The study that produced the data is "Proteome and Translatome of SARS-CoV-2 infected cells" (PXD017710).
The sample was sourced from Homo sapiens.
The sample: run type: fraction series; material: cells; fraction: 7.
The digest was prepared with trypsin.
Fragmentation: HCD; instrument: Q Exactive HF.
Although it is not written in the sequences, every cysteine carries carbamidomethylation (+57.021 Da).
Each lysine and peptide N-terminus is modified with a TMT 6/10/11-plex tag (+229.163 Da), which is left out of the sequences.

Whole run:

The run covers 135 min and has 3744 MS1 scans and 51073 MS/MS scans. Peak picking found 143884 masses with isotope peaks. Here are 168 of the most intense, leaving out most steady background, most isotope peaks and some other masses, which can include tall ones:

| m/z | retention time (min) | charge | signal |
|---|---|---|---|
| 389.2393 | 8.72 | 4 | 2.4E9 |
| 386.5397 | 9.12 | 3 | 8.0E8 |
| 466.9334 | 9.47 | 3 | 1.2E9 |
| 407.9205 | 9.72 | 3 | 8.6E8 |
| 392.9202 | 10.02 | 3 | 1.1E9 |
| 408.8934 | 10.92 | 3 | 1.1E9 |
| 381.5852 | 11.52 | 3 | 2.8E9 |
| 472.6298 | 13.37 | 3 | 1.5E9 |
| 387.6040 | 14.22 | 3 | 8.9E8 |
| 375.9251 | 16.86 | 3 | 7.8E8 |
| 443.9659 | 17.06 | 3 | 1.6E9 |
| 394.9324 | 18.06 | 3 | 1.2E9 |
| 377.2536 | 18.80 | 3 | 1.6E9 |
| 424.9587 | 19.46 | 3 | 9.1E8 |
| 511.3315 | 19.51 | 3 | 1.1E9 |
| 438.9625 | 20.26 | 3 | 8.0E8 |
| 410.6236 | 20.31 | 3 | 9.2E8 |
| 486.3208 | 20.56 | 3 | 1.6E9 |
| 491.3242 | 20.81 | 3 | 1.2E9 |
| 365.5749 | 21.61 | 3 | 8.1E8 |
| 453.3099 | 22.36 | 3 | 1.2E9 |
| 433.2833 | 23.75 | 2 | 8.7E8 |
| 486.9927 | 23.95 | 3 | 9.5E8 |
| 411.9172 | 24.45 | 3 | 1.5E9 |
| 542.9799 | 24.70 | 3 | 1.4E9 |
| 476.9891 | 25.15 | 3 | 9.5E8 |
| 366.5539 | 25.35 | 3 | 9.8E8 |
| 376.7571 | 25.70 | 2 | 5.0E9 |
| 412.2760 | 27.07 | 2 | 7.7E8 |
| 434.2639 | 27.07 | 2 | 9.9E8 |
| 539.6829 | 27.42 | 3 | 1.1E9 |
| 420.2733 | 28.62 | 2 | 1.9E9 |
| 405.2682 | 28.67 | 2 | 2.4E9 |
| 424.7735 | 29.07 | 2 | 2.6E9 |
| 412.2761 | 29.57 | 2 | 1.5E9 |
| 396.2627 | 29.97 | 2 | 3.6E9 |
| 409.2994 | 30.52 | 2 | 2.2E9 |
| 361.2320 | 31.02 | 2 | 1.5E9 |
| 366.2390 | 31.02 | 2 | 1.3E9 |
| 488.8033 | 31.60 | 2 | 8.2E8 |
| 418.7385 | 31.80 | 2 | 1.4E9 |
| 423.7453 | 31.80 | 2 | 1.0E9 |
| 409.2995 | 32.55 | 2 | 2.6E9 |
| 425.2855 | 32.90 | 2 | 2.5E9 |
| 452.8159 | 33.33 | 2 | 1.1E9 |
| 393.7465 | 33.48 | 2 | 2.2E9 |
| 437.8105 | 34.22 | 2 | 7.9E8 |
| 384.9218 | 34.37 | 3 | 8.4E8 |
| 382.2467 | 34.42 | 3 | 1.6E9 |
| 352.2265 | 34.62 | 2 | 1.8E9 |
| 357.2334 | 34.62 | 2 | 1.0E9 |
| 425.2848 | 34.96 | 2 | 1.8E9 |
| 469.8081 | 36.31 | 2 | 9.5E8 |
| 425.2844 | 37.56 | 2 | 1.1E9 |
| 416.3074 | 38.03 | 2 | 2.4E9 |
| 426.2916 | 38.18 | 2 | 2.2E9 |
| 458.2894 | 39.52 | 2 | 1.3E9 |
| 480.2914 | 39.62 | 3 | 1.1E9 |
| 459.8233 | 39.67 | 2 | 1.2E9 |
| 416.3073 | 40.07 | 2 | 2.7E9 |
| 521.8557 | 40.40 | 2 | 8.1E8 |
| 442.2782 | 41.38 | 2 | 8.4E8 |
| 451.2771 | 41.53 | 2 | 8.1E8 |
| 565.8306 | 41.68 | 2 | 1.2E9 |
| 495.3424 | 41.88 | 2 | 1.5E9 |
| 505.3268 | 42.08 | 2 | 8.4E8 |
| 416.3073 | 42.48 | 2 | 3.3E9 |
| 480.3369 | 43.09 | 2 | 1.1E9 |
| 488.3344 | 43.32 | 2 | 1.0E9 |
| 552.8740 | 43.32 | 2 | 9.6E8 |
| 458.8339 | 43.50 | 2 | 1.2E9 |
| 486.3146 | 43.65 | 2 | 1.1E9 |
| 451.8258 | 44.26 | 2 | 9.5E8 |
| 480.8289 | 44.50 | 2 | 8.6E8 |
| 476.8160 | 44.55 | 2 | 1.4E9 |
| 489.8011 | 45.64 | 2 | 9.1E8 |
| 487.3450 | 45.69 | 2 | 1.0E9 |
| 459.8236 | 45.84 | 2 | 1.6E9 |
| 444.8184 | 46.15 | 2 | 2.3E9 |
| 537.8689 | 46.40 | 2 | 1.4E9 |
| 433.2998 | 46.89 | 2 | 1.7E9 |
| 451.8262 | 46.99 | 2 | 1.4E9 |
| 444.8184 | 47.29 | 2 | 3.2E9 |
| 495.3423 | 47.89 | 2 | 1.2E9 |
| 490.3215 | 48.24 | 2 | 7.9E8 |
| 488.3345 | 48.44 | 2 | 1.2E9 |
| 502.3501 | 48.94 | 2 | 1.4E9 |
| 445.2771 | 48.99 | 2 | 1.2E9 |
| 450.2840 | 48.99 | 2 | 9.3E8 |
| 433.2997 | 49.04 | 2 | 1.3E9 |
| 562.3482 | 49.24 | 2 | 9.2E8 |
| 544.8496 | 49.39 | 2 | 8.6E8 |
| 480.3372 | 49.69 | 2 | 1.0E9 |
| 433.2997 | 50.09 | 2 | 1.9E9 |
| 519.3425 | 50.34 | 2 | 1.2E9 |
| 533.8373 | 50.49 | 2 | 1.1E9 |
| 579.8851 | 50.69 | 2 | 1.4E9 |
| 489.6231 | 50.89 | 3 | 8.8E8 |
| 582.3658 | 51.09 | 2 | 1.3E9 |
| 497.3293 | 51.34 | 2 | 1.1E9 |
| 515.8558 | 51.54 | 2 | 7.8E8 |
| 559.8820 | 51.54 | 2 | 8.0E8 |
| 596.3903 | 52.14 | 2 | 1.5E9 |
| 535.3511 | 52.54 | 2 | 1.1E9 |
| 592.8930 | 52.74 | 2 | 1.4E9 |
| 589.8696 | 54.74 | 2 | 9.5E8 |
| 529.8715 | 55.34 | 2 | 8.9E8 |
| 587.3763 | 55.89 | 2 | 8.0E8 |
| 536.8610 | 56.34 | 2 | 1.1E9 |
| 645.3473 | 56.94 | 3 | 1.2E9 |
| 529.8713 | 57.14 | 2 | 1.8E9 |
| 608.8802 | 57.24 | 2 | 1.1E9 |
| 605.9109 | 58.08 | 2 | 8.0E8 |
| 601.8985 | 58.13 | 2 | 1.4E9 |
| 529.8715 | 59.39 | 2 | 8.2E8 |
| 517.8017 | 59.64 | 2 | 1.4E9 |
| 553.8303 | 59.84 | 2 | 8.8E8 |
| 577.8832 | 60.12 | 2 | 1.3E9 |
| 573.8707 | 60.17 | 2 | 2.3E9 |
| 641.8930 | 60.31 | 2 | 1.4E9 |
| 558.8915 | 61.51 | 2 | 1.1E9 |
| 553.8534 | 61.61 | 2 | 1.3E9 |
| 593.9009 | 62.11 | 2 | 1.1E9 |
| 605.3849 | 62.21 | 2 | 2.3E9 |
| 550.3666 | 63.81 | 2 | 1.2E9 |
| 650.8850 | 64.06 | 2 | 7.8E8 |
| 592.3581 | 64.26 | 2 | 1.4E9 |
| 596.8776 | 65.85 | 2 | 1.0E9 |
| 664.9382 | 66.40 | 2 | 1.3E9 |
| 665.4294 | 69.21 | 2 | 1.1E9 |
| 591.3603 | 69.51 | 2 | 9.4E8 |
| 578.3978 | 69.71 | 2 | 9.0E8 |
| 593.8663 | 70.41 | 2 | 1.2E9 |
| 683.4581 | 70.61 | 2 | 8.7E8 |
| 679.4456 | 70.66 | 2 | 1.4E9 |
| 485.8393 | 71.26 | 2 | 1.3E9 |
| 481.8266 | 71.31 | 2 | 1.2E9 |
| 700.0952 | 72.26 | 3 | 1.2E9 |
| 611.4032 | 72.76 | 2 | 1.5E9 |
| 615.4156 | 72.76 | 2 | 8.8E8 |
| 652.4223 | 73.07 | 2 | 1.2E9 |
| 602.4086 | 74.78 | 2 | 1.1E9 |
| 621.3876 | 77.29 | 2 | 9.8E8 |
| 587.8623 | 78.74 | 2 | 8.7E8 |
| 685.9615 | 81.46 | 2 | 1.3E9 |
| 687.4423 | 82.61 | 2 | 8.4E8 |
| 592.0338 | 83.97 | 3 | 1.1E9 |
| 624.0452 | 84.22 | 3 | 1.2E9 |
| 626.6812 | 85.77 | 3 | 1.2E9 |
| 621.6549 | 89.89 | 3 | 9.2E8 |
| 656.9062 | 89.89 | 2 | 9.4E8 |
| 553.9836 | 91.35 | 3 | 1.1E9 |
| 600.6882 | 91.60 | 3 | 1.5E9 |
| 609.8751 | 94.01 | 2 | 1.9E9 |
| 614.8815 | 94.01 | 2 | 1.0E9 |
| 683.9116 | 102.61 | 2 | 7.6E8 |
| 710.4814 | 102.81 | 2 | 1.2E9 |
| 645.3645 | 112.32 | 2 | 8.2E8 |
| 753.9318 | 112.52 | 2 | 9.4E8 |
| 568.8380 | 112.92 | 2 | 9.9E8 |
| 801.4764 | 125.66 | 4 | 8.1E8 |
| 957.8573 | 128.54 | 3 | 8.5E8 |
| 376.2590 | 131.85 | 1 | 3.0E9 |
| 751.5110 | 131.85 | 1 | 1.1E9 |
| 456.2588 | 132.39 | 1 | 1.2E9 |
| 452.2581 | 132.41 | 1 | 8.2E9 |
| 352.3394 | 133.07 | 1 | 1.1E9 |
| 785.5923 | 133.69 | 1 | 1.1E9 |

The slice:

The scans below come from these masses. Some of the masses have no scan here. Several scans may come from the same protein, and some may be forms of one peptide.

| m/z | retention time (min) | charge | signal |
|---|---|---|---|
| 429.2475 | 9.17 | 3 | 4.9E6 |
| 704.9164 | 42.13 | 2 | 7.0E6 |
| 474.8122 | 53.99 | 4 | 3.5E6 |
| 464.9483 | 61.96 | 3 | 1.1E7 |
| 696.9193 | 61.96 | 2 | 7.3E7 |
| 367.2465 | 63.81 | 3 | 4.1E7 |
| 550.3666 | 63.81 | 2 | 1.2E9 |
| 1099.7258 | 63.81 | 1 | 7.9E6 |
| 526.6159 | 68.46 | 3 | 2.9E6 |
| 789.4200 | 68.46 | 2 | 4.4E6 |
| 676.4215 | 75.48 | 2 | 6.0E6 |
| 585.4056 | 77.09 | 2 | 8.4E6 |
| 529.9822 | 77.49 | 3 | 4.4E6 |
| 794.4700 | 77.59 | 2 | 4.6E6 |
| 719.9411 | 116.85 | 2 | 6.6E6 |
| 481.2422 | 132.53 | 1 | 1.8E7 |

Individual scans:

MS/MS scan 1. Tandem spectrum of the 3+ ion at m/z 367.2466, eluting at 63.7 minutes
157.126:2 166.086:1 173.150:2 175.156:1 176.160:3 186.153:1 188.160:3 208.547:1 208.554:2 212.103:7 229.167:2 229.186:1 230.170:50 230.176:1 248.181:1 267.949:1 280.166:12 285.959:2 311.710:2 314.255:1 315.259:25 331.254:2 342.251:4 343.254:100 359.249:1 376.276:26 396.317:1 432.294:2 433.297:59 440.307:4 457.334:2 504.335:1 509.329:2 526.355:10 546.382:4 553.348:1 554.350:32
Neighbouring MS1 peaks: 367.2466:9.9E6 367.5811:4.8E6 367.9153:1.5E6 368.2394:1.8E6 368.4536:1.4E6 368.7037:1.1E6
Suggested sequence: IPAVGGK
Estimated confidence: good
Source protein: AT-rich interactive domain-containing protein 2 (ARID2, Q68CP9)
Annotation:
- 376.276: y1
- 433.297: y2
- 343.254: b1
- 440.307: b2
- 359.249: y1-NH3
- 315.259: a1
- 230.170: tag ion

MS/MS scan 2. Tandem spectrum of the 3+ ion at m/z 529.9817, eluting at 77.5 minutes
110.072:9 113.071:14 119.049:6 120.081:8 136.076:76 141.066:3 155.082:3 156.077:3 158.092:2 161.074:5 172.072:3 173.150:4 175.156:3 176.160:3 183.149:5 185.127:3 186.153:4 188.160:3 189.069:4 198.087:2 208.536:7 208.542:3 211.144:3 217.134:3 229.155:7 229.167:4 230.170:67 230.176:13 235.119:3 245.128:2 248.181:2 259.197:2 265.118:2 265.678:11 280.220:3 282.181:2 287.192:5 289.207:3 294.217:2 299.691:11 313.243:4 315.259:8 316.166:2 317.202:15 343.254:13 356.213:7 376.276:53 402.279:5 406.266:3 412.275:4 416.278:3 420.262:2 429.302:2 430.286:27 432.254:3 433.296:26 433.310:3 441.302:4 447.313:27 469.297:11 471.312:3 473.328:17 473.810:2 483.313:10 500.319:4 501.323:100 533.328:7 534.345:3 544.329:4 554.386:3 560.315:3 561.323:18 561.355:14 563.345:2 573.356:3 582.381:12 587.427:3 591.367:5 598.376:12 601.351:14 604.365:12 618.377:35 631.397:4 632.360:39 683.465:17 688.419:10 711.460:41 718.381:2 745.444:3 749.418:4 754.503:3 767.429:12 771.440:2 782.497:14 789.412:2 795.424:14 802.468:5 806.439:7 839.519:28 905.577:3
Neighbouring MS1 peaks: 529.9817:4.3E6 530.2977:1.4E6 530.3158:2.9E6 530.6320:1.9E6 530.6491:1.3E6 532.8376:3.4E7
Suggested sequence: LSAPLAGMGNAK
Estimated confidence: firm
Source protein: CLIP-associating protein 2 (CLASP2, O75122)
Annotation:
- 376.276: y1
- 447.313: y2
- 561.355: y3
- 618.377: y4
- 749.418: y5
- 806.439: y6
- 343.254: b1
- 430.286: b2
- 501.323: b3
- 598.376: b4
- 711.460: b5
- 782.497: b6
- 839.519: b7
- 429.302: y2-H2O
- 544.329: y3-NH3
- 601.351: y4-NH3
- 789.412: y6-NH3
- 412.275: b2-H2O
- 483.313: b3-H2O
- 315.259: a1
- 473.328: a3
- 683.465: a5
- 754.503: a6
- 161.074: int GM-CO
- 172.072: int GN
- 183.149: int PL-CO
- 185.127: int LA
- 189.069: int GM
- 211.144: int PL
- 282.181: int APL
- 230.170: tag ion
Likely also present: SPFAYYTPGK, charge 3, m/z 530.30; its peaks: y2 433.296, b3 561.323, y4 631.397, b4 632.360, b5 795.424

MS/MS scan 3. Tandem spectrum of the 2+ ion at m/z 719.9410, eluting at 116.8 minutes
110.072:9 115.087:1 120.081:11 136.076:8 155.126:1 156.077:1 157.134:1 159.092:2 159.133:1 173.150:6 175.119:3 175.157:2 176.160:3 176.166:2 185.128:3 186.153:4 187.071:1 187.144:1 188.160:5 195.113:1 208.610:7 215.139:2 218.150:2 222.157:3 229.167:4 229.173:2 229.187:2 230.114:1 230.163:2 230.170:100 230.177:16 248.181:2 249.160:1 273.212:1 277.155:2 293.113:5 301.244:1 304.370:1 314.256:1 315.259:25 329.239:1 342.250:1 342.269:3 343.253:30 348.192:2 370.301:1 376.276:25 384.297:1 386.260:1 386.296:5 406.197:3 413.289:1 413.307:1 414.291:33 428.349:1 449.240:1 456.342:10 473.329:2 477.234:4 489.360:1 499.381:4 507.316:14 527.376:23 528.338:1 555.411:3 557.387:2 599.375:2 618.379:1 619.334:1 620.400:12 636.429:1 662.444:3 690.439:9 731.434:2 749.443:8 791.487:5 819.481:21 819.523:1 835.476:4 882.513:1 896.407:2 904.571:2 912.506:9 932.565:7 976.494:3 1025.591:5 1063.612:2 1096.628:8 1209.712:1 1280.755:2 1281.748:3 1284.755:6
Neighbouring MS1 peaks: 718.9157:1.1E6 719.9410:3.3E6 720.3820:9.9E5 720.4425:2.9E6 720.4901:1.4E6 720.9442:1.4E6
Suggested sequence: IALYELMK
Estimated confidence: firm
Source protein: CLIP-associating protein 2 (CLASP2, O75122)
Annotation:
- 376.276: y1
- 507.316: y2
- 620.400: y3
- 749.443: y4
- 912.506: y5
- 1025.591: y6
- 1096.628: y7
- 343.253: b1
- 414.291: b2
- 527.376: b3
- 690.439: b4
- 819.481: b5
- 932.565: b6
- 1063.612: b7
- 731.434: y4-H2O
- 315.259: a1
- 386.296: a2
- 499.381: a3
- 662.444: a4
- 791.487: a5
- 904.571: a6
- 157.134: int AL-CO
- 185.128: int AL
- 249.160: int LY-CO
- 277.155: int LY
- 293.113: int YE
- 348.192: int ALY
- 406.197: int LYE
- 477.234: int ALYE
- 136.076: imm(Y)
- 230.170: tag ion

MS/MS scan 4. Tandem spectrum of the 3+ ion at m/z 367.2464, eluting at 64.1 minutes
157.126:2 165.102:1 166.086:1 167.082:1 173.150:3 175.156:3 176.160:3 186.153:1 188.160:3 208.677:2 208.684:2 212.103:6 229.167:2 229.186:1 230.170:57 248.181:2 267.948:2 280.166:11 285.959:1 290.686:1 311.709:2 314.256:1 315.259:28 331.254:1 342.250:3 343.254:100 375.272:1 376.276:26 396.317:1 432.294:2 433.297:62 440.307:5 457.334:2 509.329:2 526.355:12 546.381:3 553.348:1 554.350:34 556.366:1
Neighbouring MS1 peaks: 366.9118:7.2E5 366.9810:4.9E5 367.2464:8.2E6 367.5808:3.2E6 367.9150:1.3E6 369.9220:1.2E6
The same precursor as scan 1 and at about the same time. The peaks in common include that scan's b1, b2, y1 and y2.
Suggested sequence: IPAVGGK
Estimated confidence: good
Source protein: AT-rich interactive domain-containing protein 2 (ARID2, Q68CP9)
Annotation:
- 376.276: y1
- 433.297: y2
- 343.254: b1
- 440.307: b2
- 315.259: a1
- 230.170: tag ion

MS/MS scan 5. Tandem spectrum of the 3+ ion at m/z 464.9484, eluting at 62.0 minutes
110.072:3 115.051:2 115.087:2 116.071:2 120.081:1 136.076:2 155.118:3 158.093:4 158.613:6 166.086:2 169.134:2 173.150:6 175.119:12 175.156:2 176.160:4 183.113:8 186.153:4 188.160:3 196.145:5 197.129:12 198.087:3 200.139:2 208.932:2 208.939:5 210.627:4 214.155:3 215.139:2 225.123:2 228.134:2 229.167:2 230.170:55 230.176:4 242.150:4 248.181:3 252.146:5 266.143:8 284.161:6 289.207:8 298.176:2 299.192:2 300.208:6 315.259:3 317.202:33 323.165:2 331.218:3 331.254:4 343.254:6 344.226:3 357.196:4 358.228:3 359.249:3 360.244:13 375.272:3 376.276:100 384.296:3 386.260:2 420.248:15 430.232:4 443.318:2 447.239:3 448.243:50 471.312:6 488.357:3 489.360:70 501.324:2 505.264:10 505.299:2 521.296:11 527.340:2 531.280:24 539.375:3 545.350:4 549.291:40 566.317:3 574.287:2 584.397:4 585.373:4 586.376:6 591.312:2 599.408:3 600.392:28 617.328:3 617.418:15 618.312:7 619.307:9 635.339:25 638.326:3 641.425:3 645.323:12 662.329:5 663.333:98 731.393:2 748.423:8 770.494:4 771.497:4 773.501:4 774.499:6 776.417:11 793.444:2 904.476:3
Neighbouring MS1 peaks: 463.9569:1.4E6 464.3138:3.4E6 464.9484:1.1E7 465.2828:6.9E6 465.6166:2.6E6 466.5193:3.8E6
Suggested sequence: SMTNLQIK
Estimated confidence: firm
Source protein: ATP-dependent RNA helicase DDX19A (DDX19A, Q9NUU7)
Annotation:
- 376.276: y1
- 489.360: y2
- 617.418: y3
- 317.202: b1
- 448.243: b2
- 549.291: b3
- 663.333: b4
- 776.417: b5
- 904.476: b6
- 359.249: y1-NH3
- 599.408: y3-H2O
- 600.392: y3-NH3
- 430.232: b2-H2O
- 531.280: b3-H2O
- 645.323: b4-H2O
- 289.207: a1
- 420.248: a2
- 521.296: a3
- 635.339: a4
- 748.423: a5
- 200.139: int NL-CO
- 214.155: int LQ-CO
- 228.134: int NL
- 242.150: int LQ
- 230.170: tag ion

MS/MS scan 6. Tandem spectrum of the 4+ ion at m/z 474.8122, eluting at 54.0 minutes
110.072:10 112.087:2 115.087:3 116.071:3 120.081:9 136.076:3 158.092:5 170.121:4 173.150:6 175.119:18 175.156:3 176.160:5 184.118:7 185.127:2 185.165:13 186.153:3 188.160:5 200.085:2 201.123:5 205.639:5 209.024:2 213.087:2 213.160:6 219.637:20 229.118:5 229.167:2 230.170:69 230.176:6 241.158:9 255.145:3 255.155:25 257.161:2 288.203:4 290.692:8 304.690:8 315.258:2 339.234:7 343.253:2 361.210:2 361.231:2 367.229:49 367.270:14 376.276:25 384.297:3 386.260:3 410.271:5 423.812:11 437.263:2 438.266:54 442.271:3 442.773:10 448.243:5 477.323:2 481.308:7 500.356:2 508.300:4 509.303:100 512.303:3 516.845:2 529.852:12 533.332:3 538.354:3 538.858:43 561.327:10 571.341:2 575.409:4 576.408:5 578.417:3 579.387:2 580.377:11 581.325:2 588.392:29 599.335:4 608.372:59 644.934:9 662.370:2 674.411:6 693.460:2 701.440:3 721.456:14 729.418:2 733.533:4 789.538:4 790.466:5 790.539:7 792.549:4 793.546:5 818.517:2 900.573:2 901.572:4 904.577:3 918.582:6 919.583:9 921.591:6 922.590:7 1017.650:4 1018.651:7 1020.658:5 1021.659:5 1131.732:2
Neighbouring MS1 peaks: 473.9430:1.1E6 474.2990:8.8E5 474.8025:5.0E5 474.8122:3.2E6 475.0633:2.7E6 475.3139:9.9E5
Suggested sequence: HAAVLVETIKK
Estimated confidence: firm
Source protein: CLIP-associating protein 2 (CLASP2, O75122)
Annotation:
- 376.276: y1
- 733.533: y2
- 367.270: y2(2+)
- 423.812: y3(2+)
- 538.858: y5(2+)
- 588.392: y6(2+)
- 644.934: y7(2+)
- 367.229: b1
- 184.118: b1(2+)
- 438.266: b2
- 219.637: b2(2+)
- 509.303: b3
- 255.155: b3(2+)
- 608.372: b4
- 304.690: b4(2+)
- 721.456: b5
- 361.231: b5(2+)
- 529.852: y5-H2O(2+)
- 579.387: y6-H2O(2+)
- 339.234: a1
- 410.271: a2
- 481.308: a3
- 580.377: a4
- 693.460: a5
- 185.165: int VL-CO
- 201.123: int VE-CO
- 213.160: int VL
- 229.118: int VE
- 701.440: int ETIK
- 110.072: imm(H)
- 230.170: tag ion

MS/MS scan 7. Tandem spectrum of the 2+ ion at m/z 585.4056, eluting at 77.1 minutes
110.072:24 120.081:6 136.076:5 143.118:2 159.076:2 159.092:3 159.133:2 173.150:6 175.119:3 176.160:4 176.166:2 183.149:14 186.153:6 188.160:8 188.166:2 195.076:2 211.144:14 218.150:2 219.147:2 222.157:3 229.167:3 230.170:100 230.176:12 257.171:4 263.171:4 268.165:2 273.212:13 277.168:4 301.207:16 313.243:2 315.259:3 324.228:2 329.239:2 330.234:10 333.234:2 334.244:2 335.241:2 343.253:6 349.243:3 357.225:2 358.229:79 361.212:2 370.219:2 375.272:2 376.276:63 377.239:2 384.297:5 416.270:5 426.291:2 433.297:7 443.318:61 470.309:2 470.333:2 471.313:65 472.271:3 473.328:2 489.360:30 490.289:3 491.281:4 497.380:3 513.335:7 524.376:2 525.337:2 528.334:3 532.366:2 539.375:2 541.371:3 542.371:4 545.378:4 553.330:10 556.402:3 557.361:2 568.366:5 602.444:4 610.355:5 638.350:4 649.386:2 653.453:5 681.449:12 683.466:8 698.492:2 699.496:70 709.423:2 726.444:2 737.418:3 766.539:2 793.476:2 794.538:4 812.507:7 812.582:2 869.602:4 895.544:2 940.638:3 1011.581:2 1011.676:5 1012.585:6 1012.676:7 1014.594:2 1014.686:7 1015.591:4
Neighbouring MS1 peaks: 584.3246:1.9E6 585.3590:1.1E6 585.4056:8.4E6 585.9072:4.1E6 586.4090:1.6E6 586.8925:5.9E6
Suggested sequence: AGIPIIK
Estimated confidence: firm
Source protein: Son of sevenless homolog 1 (SOS1, Q07889)
Annotation:
- 376.276: y1
- 489.360: y2
- 602.444: y3
- 699.496: y4
- 812.582: y5
- 869.602: y6
- 301.207: b1
- 358.229: b2
- 471.313: b3
- 568.366: b4
- 681.449: b5
- 794.538: b6
- 273.212: a1
- 330.234: a2
- 443.318: a3
- 653.453: a5
- 766.539: a6
- 183.149: int IP-CO
- 211.144: int IP
- 268.165: int GIP
- 324.228: int IPI
- 230.170: tag ion

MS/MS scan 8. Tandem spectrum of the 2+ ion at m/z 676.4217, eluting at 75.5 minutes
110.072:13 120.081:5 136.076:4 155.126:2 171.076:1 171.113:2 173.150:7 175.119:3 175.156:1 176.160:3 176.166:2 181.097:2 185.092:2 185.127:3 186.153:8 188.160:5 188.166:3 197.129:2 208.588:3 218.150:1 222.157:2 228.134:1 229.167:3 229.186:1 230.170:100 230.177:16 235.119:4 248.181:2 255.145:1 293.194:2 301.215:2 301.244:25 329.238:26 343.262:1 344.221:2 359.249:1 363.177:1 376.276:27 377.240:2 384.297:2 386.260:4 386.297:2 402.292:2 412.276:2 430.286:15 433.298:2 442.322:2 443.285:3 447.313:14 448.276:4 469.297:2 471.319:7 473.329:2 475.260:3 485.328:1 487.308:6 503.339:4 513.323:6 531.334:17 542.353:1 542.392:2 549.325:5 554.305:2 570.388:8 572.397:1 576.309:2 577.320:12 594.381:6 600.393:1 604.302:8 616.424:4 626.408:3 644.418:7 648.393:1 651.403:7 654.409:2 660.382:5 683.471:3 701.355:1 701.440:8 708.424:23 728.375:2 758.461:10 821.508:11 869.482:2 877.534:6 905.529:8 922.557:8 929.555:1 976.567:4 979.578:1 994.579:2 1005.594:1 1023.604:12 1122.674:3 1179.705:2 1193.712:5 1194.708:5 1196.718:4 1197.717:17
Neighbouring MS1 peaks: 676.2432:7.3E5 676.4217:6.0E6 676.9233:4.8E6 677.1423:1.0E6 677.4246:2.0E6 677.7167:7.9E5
Suggested sequence: VTTLGGFAK
Estimated confidence: firm
Source protein: AT-rich interactive domain-containing protein 2 (ARID2, Q68CP9)
Annotation:
- 376.276: y1
- 447.313: y2
- 594.381: y3
- 651.403: y4
- 708.424: y5
- 821.508: y6
- 922.557: y7
- 1023.604: y8
- 329.238: b1
- 430.286: b2
- 531.334: b3
- 644.418: b4
- 701.440: b5
- 758.461: b6
- 905.529: b7
- 976.567: b8
- 359.249: y1-NH3
- 1005.594: y8-H2O
- 412.276: b2-H2O
- 513.323: b3-H2O
- 626.408: b4-H2O
- 301.244: a1
- 402.292: a2
- 503.339: a3
- 616.424: a4
- 877.534: a7
- 171.113: int LG
- 228.134: int LGG
- 120.081: imm(F)
- 230.170: tag ion

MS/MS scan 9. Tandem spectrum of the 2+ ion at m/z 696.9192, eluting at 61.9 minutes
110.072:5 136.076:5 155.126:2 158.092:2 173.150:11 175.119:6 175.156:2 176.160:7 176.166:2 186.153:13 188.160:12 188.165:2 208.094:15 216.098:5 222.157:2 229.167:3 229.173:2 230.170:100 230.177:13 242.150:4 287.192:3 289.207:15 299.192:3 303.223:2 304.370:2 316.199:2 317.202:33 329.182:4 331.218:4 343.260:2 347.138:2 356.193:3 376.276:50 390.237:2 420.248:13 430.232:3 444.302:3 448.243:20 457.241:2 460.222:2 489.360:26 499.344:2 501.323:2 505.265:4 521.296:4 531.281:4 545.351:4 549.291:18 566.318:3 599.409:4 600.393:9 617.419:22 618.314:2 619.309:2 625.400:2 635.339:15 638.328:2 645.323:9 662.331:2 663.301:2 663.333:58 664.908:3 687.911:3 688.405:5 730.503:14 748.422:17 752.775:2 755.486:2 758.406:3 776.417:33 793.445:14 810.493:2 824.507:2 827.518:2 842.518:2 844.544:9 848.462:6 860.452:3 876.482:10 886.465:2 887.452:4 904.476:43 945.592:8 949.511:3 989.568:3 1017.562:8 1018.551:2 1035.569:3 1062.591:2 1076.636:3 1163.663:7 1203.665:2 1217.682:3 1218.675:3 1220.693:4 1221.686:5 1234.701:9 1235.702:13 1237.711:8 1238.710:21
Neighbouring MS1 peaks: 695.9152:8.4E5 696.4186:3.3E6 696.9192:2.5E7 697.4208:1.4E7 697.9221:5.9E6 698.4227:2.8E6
The same neutral mass as scan 5, in a different charge state and at about the same time. Shared peaks include that scan's b2, b3, b4, b5, b6, y1, y2 and y3.
Suggested sequence: SMTNLQIK
Estimated confidence: firm
Source protein: ATP-dependent RNA helicase DDX19A (DDX19A, Q9NUU7)
Annotation:
- 376.276: y1
- 489.360: y2
- 617.419: y3
- 730.503: y4
- 844.544: y5
- 945.592: y6
- 1076.636: y7
- 317.202: b1
- 448.243: b2
- 549.291: b3
- 663.333: b4
- 776.417: b5
- 904.476: b6
- 1017.562: b7
- 599.409: y3-H2O
- 600.393: y3-NH3
- 827.518: y5-NH3
- 430.232: b2-H2O
- 531.281: b3-H2O
- 645.323: b4-H2O
- 758.406: b5-H2O
- 886.465: b6-H2O
- 887.452: b6-NH3
- 289.207: a1
- 420.248: a2
- 521.296: a3
- 635.339: a4
- 748.422: a5
- 876.482: a6
- 989.568: a7
- 687.911: precursor-H2O(2+)
- 688.405: precursor-NH3(2+)
- 216.098: int TN
- 242.150: int LQ
- 329.182: int TNL
- 347.138: int MTN
- 356.193: int NLQ
- 457.241: int TNLQ
- 460.222: int MTNL
- 230.170: tag ion

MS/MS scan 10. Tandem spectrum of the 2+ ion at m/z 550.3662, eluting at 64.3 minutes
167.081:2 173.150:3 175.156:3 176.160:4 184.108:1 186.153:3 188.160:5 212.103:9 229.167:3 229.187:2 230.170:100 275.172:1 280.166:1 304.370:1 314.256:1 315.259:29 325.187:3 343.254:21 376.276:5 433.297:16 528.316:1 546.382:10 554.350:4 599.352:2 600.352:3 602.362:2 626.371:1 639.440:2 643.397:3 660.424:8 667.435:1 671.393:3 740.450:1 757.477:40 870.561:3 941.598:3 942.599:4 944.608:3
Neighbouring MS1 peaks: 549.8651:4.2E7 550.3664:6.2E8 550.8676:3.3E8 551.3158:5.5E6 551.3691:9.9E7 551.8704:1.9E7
The same neutral mass as scan 1, in a different charge state. The peaks in common include that scan's b1, y1 and y2.
Suggested sequence: IPAVGGK
Estimated confidence: good
Source protein: AT-rich interactive domain-containing protein 2 (ARID2, Q68CP9)
Annotation:
- 376.276: y1
- 433.297: y2
- 660.424: y5
- 757.477: y6
- 343.254: b1
- 667.435: b5
- 643.397: y5-NH3
- 740.450: y6-NH3
- 315.259: a1
- 639.440: a5
- 325.187: int PAVG
- 230.170: tag ion

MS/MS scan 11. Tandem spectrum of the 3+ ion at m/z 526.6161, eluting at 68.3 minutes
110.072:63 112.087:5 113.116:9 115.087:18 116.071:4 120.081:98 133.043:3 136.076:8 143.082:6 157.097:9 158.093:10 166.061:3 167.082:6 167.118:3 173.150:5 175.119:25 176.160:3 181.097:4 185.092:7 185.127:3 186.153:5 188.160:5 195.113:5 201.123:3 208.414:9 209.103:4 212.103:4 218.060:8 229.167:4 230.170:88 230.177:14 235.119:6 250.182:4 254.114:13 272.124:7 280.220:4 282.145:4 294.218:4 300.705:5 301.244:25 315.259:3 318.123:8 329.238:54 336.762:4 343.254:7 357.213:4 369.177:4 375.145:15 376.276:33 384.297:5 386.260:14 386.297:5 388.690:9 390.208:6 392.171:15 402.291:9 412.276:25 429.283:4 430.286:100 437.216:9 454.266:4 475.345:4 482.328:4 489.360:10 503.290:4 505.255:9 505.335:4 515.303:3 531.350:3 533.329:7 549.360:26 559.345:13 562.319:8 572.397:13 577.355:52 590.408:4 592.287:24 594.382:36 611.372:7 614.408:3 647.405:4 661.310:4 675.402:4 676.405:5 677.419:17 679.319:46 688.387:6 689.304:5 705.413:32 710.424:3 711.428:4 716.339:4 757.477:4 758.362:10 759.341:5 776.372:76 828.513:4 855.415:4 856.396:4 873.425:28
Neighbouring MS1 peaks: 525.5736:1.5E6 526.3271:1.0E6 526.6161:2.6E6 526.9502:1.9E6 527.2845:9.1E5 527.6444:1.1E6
Suggested sequence: VTFQPPSSIGCR
Estimated confidence: firm
Source protein: Shootin-1 (SHTN1, A0MZ66)
Annotation:
- 175.119: y1
- 392.171: y3
- 505.255: y4
- 592.287: y5
- 679.319: y6
- 776.372: y7
- 388.690: y7(2+)
- 873.425: y8
- 437.216: y8(2+)
- 329.238: b1
- 430.286: b2
- 577.355: b3
- 705.413: b4
- 158.093: y1-NH3
- 318.123: y2-NH3
- 375.145: y3-NH3
- 661.310: y6-H2O
- 758.362: y7-H2O
- 759.341: y7-NH3
- 855.415: y8-H2O
- 856.396: y8-NH3
- 412.276: b2-H2O
- 559.345: b3-H2O
- 688.387: b4-NH3
- 301.244: a1
- 402.291: a2
- 549.360: a3
- 677.419: a4
- 157.097: int PS-CO
- 167.082: int PS-H2O
- 167.118: int PP-CO
- 185.092: int PS
- 195.113: int PP
- 201.123: int SI
- 218.060: int GC
- 254.114: int PSS-H2O
- 272.124: int PSS
- 282.145: int PPS
- 369.177: int PPSS
- 112.087: imm(R-NH3)
- 120.081: imm(F)
- 133.043: imm(C(cam))
- 230.170: tag ion

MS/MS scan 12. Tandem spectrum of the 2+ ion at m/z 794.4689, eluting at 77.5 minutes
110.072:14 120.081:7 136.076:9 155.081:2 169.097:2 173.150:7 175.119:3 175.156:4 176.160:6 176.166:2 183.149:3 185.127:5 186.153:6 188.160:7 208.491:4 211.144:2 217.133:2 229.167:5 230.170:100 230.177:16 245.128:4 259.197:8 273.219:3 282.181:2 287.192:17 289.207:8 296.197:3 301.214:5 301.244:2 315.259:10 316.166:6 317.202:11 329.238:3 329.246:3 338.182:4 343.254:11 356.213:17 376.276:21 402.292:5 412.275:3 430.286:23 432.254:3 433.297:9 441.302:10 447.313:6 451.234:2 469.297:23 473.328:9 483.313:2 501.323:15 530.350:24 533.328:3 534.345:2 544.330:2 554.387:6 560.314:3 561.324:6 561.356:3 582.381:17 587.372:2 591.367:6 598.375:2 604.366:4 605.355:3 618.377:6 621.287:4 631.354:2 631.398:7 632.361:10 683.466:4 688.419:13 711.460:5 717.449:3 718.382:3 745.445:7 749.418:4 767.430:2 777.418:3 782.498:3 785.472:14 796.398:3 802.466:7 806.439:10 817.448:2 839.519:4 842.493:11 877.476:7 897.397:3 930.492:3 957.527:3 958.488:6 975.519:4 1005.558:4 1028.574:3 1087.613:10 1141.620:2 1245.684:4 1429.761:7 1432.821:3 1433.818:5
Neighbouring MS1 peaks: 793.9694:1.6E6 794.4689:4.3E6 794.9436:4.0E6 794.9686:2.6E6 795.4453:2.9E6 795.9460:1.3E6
Same neutral mass as scan 2, in a different charge state and at about the same time. The peaks in common include scan 2's b6, b7, y1, y2, y3, y4, y5 and y6.
Suggested sequence: LSAPLAGMGNAK
Estimated confidence: firm
Source protein: CLIP-associating protein 2 (CLASP2, O75122)
Annotation:
- 376.276: y1
- 447.313: y2
- 561.356: y3
- 618.377: y4
- 749.418: y5
- 806.439: y6
- 877.476: y7
- 1087.613: y9
- 1245.684: y11
- 343.254: b1
- 430.286: b2
- 501.323: b3
- 598.375: b4
- 711.460: b5
- 782.498: b6
- 839.519: b7
- 1141.620: b10
- 544.330: y3-NH3
- 412.275: b2-H2O
- 483.313: b3-H2O
- 315.259: a1
- 402.292: a2
- 473.328: a3
- 683.466: a5
- 282.181: int APL
- 230.170: tag ion
Likely also present: SPFAYYTPGK, charge 2, m/z 794.94; its peaks: y2 433.297, y3 530.350, b3 561.324, y4 631.398, b4 632.361, y6 957.527, b6 958.488

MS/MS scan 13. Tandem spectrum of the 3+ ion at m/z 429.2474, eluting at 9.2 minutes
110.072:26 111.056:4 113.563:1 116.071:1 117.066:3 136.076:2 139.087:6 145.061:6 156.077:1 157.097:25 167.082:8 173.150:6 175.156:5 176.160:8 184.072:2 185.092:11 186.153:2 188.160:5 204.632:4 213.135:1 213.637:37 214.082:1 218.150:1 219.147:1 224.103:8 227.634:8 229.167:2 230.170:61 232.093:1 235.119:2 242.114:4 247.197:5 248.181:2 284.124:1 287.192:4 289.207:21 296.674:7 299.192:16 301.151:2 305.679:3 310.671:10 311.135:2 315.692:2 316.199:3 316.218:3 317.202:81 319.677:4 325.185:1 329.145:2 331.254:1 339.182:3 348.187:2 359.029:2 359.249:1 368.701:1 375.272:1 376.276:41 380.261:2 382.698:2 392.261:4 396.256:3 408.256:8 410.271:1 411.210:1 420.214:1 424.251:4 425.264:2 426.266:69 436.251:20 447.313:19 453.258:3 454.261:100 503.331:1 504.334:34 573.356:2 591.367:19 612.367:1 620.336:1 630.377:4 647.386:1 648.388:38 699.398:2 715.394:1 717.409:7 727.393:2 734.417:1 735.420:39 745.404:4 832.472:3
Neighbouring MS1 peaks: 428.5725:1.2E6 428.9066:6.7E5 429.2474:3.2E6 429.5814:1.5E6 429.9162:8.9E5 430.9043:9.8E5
Suggested sequence: SHPSGSGAK
Estimated confidence: firm
Source protein: Shootin-1 (SHTN1, A0MZ66)
Annotation:
- 376.276: y1
- 447.313: y2
- 504.334: y3
- 591.367: y4
- 648.388: y5
- 735.420: y6
- 832.472: y7
- 317.202: b1
- 454.261: b2
- 227.634: b2(2+)
- 319.677: b4(2+)
- 348.187: b5(2+)
- 420.214: b7(2+)
- 359.249: y1-NH3
- 573.356: y4-H2O
- 630.377: y5-H2O
- 315.692: y5-H2O(2+)
- 717.409: y6-H2O
- 436.251: b2-H2O
- 620.336: b4-H2O
- 310.671: b4-H2O(2+)
- 339.182: b5-H2O(2+)
- 382.698: b6-H2O(2+)
- 411.210: b7-H2O(2+)
- 289.207: a1
- 426.266: a2
- 117.066: int SG-CO
- 145.061: int SG
- 157.097: int PS-CO
- 167.082: int PS-H2O
- 185.092: int PS
- 214.082: int SGS-H2O
- 224.103: int PSG-H2O
- 232.093: int SGS
- 235.119: int HP
- 242.114: int PSG
- 329.145: int PSGS
- 110.072: imm(H)
- 230.170: tag ion

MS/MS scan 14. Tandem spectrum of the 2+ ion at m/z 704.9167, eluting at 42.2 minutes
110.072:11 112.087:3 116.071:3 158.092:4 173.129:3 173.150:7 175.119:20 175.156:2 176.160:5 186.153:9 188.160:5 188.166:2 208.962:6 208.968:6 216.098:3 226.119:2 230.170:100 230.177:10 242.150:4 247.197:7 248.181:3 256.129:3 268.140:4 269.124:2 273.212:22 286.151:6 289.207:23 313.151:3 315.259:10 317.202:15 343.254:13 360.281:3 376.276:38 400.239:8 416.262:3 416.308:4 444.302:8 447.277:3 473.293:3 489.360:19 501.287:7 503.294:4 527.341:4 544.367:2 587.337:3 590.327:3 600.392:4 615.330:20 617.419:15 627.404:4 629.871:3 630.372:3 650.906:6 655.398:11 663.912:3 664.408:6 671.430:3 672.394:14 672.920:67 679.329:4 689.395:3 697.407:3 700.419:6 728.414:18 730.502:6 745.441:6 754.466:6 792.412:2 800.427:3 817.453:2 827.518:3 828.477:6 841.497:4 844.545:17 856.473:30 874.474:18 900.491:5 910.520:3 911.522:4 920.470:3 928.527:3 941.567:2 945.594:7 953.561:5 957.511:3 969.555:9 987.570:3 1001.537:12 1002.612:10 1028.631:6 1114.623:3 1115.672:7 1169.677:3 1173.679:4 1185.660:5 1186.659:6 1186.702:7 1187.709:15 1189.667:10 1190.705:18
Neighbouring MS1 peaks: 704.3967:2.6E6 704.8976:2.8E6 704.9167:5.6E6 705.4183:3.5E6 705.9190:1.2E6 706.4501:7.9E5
Against scan 9, this peptide measures about 15.99 Da heavier. Recurring here: scan 9's b1, y1, y2, y3, y4, y5 and y6. Shifted by that mass: that scan's b4 to 679.329, b5 to 792.412, b6 to 920.470.
Suggested sequence: SM[Oxidation]TNLQIK
Estimated confidence: firm
Source protein: ATP-dependent RNA helicase DDX19A (DDX19A, Q9NUU7)
Annotation:
- 376.276: y1
- 489.360: y2
- 617.419: y3
- 730.502: y4
- 844.545: y5
- 945.594: y6
- 317.202: b1
- 679.329: b4
- 792.412: b5
- 920.470: b6
- 600.392: y3-NH3
- 827.518: y5-NH3
- 1028.631: y7-CH4SO
- 400.239: b2-CH4SO
- 501.287: b3-CH4SO
- 615.330: b4-CH4SO
- 728.414: b5-CH4SO
- 856.473: b6-CH4SO
- 969.555: b7-CH4SO
- 289.207: a1
- 672.920: precursor-CH4SO(2+)
- 230.170: tag ion
Likely also present: LTM[Oxidation]QVSSLQR, charge 2, m/z 704.40; its peaks: y1 175.119, y3 416.262, b2 444.302, y4 503.294, y5 590.327, y6 689.395, y7 817.453

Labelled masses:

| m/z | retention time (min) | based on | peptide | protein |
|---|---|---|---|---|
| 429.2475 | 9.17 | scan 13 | SHPSGSGAK | SHTN1 |
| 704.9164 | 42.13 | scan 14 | SM[Oxidation]TNLQIK | DDX19A |
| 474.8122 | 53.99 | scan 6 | HAAVLVETIKK | CLASP2 |
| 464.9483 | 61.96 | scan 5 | SMTNLQIK | DDX19A |
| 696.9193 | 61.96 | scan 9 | SMTNLQIK | DDX19A |
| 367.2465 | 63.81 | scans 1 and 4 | IPAVGGK | ARID2 |
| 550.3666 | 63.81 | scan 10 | IPAVGGK | ARID2 |
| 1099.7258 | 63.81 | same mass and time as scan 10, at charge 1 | IPAVGGK | ARID2 |
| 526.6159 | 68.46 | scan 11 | VTFQPPSSIGCR | SHTN1 |
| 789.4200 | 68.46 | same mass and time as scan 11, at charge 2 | VTFQPPSSIGCR | SHTN1 |
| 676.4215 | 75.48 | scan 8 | VTTLGGFAK | ARID2 |
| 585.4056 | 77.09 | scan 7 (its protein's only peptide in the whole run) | AGIPIIK | SOS1 (rests on one peptide) |
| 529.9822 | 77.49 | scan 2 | LSAPLAGMGNAK | CLASP2 |
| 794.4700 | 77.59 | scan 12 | LSAPLAGMGNAK | CLASP2 |
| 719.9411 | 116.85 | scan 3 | IALYELMK | CLASP2 |
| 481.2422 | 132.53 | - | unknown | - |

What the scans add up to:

- Scans 1, 4, 8 and 10: 2 peptides of AT-rich interactive domain-containing protein 2 (ARID2, Q68CP9). These scans cover residues 37-43 and 54-62 of its 1835 residues.
- Scans 2, 3, 6 and 12: 3 peptides of CLIP-associating protein 2 (CLASP2, O75122). These scans cover residues 251-261, 429-440 and 1079-1086 of its 1294 residues.
- Scans 11 and 13: 2 peptides of Shootin-1 (SHTN1, A0MZ66). These scans cover residues 381-389 and 555-566 of its 631 residues.